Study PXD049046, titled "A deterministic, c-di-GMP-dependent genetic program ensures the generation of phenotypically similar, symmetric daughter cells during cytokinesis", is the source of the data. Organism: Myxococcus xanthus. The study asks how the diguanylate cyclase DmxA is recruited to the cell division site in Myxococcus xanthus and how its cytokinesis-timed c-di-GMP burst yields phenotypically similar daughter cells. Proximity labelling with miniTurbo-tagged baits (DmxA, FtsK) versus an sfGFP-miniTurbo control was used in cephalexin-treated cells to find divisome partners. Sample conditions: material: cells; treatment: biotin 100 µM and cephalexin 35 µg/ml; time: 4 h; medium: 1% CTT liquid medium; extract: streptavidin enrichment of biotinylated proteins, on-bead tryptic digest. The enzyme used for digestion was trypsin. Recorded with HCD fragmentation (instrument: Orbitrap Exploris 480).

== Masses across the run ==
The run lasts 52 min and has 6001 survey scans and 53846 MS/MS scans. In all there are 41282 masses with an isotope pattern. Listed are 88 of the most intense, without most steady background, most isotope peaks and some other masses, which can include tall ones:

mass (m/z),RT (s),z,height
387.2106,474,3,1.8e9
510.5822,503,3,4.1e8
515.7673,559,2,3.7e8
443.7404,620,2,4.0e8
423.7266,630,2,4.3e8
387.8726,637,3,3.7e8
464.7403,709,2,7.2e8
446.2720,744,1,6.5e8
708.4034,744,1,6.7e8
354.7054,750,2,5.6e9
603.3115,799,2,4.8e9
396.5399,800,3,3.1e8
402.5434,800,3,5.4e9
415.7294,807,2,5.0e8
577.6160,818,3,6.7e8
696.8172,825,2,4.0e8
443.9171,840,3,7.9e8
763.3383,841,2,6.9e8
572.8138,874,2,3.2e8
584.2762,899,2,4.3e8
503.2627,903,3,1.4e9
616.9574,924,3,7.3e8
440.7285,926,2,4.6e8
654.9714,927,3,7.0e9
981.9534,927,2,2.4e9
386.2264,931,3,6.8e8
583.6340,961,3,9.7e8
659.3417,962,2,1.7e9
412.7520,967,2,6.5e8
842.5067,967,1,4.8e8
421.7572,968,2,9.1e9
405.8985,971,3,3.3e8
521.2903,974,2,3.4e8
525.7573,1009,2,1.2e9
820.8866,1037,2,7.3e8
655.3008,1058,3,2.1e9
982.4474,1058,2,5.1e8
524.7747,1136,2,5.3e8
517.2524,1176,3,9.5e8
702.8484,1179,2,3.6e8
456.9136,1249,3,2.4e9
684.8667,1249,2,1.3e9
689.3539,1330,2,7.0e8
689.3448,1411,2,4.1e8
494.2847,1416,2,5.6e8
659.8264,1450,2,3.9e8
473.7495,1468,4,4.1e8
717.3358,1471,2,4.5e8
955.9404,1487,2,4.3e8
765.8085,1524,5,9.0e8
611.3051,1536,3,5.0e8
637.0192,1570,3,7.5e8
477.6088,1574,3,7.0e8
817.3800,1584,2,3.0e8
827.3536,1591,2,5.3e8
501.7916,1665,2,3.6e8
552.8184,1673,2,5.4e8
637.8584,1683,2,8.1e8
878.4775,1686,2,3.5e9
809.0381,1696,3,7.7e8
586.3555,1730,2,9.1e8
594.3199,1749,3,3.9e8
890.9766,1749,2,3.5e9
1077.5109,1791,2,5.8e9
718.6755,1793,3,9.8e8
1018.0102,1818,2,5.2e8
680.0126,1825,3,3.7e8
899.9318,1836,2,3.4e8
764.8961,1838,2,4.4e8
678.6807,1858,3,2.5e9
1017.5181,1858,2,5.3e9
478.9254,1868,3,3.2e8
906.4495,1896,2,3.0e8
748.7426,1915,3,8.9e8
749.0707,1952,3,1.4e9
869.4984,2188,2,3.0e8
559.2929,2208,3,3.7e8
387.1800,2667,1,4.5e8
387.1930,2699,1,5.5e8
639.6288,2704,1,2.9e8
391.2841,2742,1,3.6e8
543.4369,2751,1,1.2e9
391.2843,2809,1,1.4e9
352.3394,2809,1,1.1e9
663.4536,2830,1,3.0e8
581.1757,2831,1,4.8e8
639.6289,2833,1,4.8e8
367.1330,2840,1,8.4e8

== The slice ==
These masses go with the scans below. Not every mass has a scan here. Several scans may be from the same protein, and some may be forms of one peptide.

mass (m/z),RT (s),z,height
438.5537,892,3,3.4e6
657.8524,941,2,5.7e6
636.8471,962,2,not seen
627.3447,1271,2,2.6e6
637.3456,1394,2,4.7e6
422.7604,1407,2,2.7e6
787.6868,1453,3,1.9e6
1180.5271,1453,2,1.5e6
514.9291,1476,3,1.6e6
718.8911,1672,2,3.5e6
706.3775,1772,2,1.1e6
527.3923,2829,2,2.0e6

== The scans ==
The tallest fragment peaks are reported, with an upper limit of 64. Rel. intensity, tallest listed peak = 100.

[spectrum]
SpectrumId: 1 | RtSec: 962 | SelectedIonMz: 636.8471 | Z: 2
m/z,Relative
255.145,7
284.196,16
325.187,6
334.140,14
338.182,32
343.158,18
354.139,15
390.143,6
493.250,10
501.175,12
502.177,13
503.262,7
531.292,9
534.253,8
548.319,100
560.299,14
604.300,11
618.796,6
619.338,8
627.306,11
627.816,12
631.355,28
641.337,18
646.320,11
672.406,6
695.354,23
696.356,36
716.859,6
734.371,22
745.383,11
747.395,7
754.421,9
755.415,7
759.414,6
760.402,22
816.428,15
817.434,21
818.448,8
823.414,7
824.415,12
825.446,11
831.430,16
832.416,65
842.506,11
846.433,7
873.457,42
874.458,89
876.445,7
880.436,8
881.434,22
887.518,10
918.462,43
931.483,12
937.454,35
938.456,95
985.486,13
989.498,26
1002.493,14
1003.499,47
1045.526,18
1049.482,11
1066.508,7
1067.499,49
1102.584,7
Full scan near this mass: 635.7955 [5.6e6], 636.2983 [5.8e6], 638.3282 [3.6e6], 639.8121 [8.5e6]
Matched peaks:
631.355 y(6)+
831.430 y(8)+ +AE
918.462 y(9)+ +S
989.498 y(10)+ +A
1102.584 y(11)+ +L
284.196 b(3)+ +VAL
Candidates:
1) VALASAEAGNITR - probable
From: PTS mannose transporter subunit IID (BHS09_32780, A0AAE6G5I8)
Likely also present: GFEGGQM[Oxidation]PLYR, charge 2, m/z 635.80; its peaks: b(3)+ 334.140, y(2)+ 338.182, y(4)+ 548.319, y(5)+ 695.354, y(6)+ 823.414, y(7)+ 880.436, y(8)+ 937.454

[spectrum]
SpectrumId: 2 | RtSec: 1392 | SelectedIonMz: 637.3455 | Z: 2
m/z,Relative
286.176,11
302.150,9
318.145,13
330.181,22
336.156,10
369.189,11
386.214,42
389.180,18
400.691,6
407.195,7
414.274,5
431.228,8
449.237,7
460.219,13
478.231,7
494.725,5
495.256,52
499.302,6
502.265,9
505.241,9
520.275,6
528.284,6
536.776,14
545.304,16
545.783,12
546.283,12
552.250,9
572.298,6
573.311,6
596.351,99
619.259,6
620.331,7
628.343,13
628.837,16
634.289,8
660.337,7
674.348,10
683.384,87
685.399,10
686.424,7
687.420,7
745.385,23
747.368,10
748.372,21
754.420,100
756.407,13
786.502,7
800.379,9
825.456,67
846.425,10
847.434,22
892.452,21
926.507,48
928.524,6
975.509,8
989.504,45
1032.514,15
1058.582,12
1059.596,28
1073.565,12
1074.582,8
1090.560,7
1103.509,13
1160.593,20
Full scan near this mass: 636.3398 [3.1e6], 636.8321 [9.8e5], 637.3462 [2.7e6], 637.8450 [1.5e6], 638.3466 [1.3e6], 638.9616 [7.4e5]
Matched peaks:
386.214 y(4)+
499.302 y(5)+ +L
596.351 y(6)+ +P
683.384 y(7)+ +S
754.420 y(8)+ +A
825.456 y(9)+ +A
926.507 y(10)+ +T
1073.565 y(11)+ +F
1160.593 y(12)+ +S
449.237 b(4)+
520.275 b(5)+ +A
369.189 y(4)-NH3+
528.284 y(11)-H2O++
572.298 y(12)-NH3++
330.181 b(3)-H2O+
431.228 b(4)-H2O+
502.265 b(5)-H2O+
573.311 b(6)-H2O+
660.337 b(7)-H2O+
628.343 parent-H2O++
628.837 parent-NH3++
318.145 int SFT-H2O
336.156 int SFT
407.195 int SFTA
Candidates:
1) LSFTAASPLPGGR - secure
From: Uncharacterized protein (MXAN_0377, Q1DFC2)

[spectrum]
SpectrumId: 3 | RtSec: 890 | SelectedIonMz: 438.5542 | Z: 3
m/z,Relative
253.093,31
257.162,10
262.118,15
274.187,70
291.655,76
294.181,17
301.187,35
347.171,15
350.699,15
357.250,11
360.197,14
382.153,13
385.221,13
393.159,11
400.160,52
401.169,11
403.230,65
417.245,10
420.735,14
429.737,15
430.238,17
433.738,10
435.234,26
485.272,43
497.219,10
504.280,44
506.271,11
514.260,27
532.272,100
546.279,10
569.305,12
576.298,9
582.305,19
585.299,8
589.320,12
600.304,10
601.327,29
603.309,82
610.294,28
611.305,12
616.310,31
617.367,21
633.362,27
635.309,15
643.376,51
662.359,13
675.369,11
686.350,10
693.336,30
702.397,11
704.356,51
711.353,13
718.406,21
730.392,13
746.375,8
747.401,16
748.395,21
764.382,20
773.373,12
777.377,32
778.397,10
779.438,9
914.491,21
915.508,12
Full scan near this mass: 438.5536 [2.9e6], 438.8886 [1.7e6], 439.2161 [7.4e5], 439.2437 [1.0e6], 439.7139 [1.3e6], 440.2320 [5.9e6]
Matched peaks:
274.187 y(2)+ +VR
403.230 y(3)+ +E
532.272 y(4)+ +E
603.309 y(5)+ +A
704.356 y(6)+ +T
914.491 y(8)+ +PI
400.160 b(3)+ +FDH
497.219 b(4)+ +P
610.294 b(5)+ +I
711.353 b(6)+ +T
257.162 y(2)-NH3+
385.221 y(3)-H2O+
514.260 y(4)-H2O+
585.299 y(5)-H2O+
686.350 y(6)-H2O+
382.153 b(3)-H2O+
693.336 b(6)-H2O+
347.171 b(6)-H2O++
582.305 a(5)+
253.093 int DH
Candidates:
1) FDHPITAEEVR - secure
From: Protein-export membrane protein SecF (secF, Q1D3B7)
Likely also present: NFMPSPGK, charge 2, m/z 439.21; its peaks: b(2)+ 262.118, y(3)+ 301.187, b(3)+ 393.159, y(5)+ 485.272, y(6)+ 616.310

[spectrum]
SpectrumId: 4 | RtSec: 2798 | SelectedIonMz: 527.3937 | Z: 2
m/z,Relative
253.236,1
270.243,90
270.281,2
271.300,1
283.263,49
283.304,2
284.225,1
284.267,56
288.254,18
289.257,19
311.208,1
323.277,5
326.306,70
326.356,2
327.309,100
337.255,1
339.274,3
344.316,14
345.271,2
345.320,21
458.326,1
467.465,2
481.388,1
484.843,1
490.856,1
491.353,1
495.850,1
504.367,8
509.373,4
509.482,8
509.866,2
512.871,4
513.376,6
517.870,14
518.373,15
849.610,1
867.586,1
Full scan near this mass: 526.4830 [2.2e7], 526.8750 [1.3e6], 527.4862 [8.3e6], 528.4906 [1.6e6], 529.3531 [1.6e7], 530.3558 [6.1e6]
Matched peaks: -
Candidates: none found

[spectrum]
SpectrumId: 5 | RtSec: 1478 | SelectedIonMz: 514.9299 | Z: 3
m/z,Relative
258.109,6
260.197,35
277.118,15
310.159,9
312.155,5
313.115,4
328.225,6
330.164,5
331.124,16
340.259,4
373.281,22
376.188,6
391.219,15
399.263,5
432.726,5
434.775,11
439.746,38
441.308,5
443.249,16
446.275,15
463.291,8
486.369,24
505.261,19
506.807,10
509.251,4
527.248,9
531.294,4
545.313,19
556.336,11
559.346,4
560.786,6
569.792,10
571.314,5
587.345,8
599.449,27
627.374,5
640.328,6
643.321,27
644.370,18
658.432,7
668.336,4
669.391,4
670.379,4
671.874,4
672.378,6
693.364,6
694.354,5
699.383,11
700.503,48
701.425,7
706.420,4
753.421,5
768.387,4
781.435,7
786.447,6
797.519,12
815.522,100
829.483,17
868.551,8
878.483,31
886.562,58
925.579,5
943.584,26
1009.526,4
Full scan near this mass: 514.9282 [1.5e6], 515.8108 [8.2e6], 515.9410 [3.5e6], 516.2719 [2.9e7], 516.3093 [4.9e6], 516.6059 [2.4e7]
Matched peaks:
644.370 y(6)+
781.435 y(7)+ +H
391.219 y(7)++
878.483 y(8)+ +P
439.746 y(8)++
1009.526 y(9)+ +M
505.261 y(9)++
569.792 y(10)++ +E
643.321 y(11)++ +F
560.786 y(10)-H2O++
509.251 parent-NH3+++
376.188 int VFE
Candidates:
1) GTVFEMPHVAVEAR - secure
From: O-methyltransferase (MXAN_3569, Q1D6G4)
Likely also present: SGADTLLIIK, charge 2, m/z 515.81; its peaks: y(2)+ 260.197, b(4)+ 331.124, y(3)+ 373.281, y(5)+ 599.449, y(7)+ 815.522, y(8)+ 886.562, y(9)+ 943.584

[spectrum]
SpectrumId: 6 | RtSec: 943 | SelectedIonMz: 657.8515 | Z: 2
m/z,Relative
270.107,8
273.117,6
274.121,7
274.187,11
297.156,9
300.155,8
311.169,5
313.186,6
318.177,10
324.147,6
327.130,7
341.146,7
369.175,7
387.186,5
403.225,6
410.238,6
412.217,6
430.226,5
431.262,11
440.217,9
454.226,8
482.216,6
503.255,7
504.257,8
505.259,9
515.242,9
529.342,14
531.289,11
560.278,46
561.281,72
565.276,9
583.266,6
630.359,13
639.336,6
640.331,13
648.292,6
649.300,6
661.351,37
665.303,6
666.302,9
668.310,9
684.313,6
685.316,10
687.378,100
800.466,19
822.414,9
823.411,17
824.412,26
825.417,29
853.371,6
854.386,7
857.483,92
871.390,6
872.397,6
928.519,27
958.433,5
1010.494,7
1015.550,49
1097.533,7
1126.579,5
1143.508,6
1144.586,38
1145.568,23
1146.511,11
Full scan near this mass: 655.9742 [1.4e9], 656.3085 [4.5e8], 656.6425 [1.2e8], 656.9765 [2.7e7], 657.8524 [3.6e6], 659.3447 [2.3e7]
Matched peaks:
274.187 y(2)+ +VR
403.225 y(3)+ +E
531.289 y(4)+ +Q
630.359 y(5)+ +V
687.378 y(6)+ +G
800.466 y(7)+ +I
857.483 y(8)+ +G
928.519 y(9)+ +A
1015.550 y(10)+ +S
1144.586 y(11)+ +E
300.155 b(3)+ +AVE
387.186 b(4)+ +S
515.242 b(6)+ +AG
1126.579 y(11)-H2O+
369.175 b(4)-H2O+
440.217 b(5)-H2O+
Candidates:
1) AVESAGIGVQEVR - secure
From: Protein-export membrane protein SecF (secF, Q1D3B7)

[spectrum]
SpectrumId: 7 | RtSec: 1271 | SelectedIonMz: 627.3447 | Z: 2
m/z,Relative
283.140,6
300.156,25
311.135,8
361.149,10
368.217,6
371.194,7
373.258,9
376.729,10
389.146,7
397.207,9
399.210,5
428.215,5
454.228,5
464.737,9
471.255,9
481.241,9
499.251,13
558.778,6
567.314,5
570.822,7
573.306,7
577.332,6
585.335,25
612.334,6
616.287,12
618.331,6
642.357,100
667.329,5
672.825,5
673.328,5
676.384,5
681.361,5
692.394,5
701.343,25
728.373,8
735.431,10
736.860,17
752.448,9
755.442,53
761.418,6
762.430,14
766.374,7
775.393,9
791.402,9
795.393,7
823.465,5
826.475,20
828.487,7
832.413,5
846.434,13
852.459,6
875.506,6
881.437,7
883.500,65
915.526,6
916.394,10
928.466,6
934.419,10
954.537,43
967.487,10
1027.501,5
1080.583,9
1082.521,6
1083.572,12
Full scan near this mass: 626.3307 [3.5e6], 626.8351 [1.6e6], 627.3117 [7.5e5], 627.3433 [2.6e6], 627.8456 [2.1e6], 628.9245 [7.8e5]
Matched peaks:
373.258 y(3)+ +VVR
585.335 y(5)+ +PD
642.357 y(6)+ +G
755.442 y(7)+ +L
826.475 y(8)+ +A
883.500 y(9)+ +G
954.537 y(10)+ +A
1083.572 y(11)+ +E
300.156 b(3)+ +GLE
371.194 b(4)+ +A
428.215 b(5)+ +G
499.251 b(6)+ +A
612.334 b(7)+ +L
881.437 b(10)+ +GPD
471.255 y(4)-NH3+
481.241 b(6)-H2O+
Candidates:
1) GLEAGALGPDVVR - secure
From: Uncharacterized protein (MXAN_0377, Q1DFC2)

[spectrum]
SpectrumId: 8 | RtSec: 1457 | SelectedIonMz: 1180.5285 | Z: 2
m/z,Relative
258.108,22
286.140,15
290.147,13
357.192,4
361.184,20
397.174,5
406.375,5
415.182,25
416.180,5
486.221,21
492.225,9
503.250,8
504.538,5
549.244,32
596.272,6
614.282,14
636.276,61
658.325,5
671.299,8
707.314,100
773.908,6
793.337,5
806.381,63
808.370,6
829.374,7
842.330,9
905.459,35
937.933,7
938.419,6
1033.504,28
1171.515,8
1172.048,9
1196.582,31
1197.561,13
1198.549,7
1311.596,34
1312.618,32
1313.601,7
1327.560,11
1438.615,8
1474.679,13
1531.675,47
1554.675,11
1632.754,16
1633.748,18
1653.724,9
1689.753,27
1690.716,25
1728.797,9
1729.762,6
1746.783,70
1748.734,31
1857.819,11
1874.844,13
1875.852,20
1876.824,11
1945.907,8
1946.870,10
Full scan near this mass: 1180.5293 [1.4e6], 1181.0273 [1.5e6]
Matched peaks:
290.147 y(2)+ +DR
361.184 y(3)+ +A
492.225 y(4)+ +M
549.244 y(5)+ +G
636.276 y(6)+ +S
707.314 y(7)+ +A
806.381 y(8)+ +V
905.459 y(9)+ +V
1033.504 y(10)+ +Q
1196.582 y(11)+ +Y
1311.596 y(12)+ +D
1474.679 y(13)+ +Y
1531.675 y(14)+ +G
1632.754 y(15)+ +T
1689.753 y(16)+ +G
1746.783 y(17)+ +G
1874.844 y(18)+ +Q
937.933 y(18)++
1945.907 y(19)+ +A
286.140 b(3)+ +DLG
415.182 b(4)+ +E
486.221 b(5)+ +A
614.282 b(6)+ +Q
671.299 b(7)+ +G
829.374 b(9)+ +GT
1327.560 b(13)+
1554.675 b(15)+ +QV
1653.724 b(16)+ +V
808.370 y(15)-NH3++
1728.797 y(17)-H2O+
1729.762 y(17)-NH3+
1857.819 y(18)-NH3+
397.174 b(4)-H2O+
596.272 b(6)-H2O+
1171.515 parent-H2O++
258.108 int GEA
1633.748 y(15)+ M+1
1875.852 y(18)+ M+1
Candidates:
1) DLGEAQGGTGYDYQVVASGMADR - secure
From: Protein-export membrane protein SecF (secF, Q1D3B7)

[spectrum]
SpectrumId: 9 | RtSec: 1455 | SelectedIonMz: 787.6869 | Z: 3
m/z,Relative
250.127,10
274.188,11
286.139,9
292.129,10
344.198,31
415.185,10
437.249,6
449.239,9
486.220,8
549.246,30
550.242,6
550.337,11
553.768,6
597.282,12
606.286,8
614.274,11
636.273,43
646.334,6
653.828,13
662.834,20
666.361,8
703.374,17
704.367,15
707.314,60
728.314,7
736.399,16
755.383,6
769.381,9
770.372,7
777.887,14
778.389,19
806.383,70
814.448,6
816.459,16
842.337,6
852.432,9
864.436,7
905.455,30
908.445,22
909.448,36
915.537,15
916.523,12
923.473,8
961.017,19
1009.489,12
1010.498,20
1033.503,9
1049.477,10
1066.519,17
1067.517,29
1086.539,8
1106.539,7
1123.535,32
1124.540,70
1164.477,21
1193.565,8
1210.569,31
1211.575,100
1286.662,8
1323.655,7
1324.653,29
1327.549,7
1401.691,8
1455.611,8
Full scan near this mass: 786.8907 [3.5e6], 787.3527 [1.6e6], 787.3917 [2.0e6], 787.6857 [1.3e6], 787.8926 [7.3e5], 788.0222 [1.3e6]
Matched peaks:
549.246 y(5)+
636.273 y(6)+ +S
707.314 y(7)+ +A
806.383 y(8)+ +V
905.455 y(9)+ +V
1033.503 y(10)+ +Q
286.139 b(3)+ +DLG
415.185 b(4)+ +E
486.220 b(5)+ +A
614.274 b(6)+ +Q
728.314 b(8)+ +GG
1164.477 b(12)+
1327.549 b(13)+ +Y
1455.611 b(14)+ +Q
Candidates:
1) DLGEAQGGTGYDYQVVASGMADR as its M+1 isotope - secure
From: Protein-export membrane protein SecF (secF, Q1D3B7)

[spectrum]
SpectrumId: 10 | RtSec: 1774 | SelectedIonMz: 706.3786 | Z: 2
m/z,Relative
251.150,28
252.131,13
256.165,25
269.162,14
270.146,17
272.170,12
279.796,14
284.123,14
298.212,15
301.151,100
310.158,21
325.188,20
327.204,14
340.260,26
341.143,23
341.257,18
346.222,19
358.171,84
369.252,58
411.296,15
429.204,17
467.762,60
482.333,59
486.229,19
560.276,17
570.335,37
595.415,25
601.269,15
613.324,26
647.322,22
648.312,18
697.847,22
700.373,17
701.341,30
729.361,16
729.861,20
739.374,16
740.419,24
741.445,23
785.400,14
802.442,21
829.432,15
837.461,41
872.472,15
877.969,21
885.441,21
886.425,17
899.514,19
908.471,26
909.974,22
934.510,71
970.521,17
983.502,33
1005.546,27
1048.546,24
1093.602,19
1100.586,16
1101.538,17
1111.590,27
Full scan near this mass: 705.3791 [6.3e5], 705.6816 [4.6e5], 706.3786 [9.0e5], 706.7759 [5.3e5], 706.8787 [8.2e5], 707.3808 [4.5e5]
Matched peaks:
301.151 y(3)+ +PAN
358.171 y(4)+ +G
429.204 y(5)+ +A
486.229 y(6)+ +G
340.260 b(3)+ +LLL
411.296 b(4)+ +A
482.333 b(5)+ +A
595.415 b(6)+ +L
1111.590 b(12)+
284.123 y(3)-NH3+
341.143 y(4)-NH3+
256.165 int LAA
298.212 int LLA
Candidates:
1) LLLAALSEDGAGPAN - probable
From: Uncharacterized protein (MXAN_0377, Q1DFC2)

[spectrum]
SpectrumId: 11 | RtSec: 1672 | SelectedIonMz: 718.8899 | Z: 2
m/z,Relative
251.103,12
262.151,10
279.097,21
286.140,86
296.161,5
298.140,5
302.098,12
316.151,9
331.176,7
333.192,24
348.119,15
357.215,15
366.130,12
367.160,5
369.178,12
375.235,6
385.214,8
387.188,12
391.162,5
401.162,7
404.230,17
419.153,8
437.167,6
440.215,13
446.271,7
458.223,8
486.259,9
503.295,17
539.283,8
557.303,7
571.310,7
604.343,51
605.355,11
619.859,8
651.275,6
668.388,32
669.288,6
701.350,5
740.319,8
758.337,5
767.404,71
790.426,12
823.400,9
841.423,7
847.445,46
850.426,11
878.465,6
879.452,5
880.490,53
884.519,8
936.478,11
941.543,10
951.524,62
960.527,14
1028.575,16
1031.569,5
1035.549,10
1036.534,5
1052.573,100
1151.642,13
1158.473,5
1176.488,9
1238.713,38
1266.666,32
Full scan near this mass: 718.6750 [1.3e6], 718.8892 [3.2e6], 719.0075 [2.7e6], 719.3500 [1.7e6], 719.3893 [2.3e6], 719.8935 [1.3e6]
Matched peaks:
262.151 y(2)+ +SR
375.235 y(3)+ +I
503.295 y(4)+ +Q
604.343 y(5)+ +T
767.404 y(6)+ +Y
880.490 y(7)+ +L
951.524 y(8)+ +A
1052.573 y(9)+ +T
1151.642 y(10)+ +V
1266.666 y(11)+ +D
286.140 b(3)+ +AVD
385.214 b(4)+ +V
486.259 b(5)+ +T
1035.549 y(9)-NH3+
539.283 b(6)-H2O+
357.215 a(4)+
298.140 int DVT-H2O
316.151 int DVT
387.188 int DVTA
Candidates:
1) AVDVTALYTQISR - favoured
2) AVDVTALYTQLSR - outside chance
From: Uncharacterized protein (MXAN_0377, Q1DFC2)
Likely also present: YDSAPATDGSGTALGWTVAWK, charge 3, m/z 718.67; its peaks: b(2)+ 279.097, y(2)+ 333.192, b(3)+ 366.130, y(3)+ 404.230, b(4)+ 437.167, y(6)+ 790.426, y(7)+ 847.445, y(8)+ 960.527, y(9)+ 1031.569

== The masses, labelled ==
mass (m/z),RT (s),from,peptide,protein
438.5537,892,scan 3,FDHPITAEEVR,secF
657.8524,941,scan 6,AVESAGIGVQEVR,secF
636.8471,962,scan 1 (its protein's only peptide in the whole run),VALASAEAGNITR,PTS mannose transporter subunit IID (A0AAE6G5I8) (rests on one peptide)
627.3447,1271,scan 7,GLEAGALGPDVVR,Uncharacterized protein (Q1DFC2)
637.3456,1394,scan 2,LSFTAASPLPGGR,Uncharacterized protein (Q1DFC2)
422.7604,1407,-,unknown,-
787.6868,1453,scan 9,DLGEAQGGTGYDYQVVASGMADR as its M+1 isotope,secF
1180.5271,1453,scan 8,DLGEAQGGTGYDYQVVASGMADR,secF
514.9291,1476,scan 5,GTVFEMPHVAVEAR,O-methyltransferase (Q1D6G4)
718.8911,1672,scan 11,AVDVTALYTQISR (I or L uncertain),Uncharacterized protein (Q1DFC2)
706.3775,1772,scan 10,LLLAALSEDGAGPAN,Uncharacterized protein (Q1DFC2)
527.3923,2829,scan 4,unknown,-

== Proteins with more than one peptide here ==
- Scans 2, 7, 10 and 11: 4 peptides of Uncharacterized protein (MXAN_0377, Q1DFC2). These scans cover residues 130-142, 185-197, 212-224 and 280-294 of its 304 residues.
- Scans 3, 6, 8 and 9: 3 peptides of Protein-export membrane protein SecF (secF, Q1D3B7). These scans cover residues 55-65 and 145-180 of its 392 residues.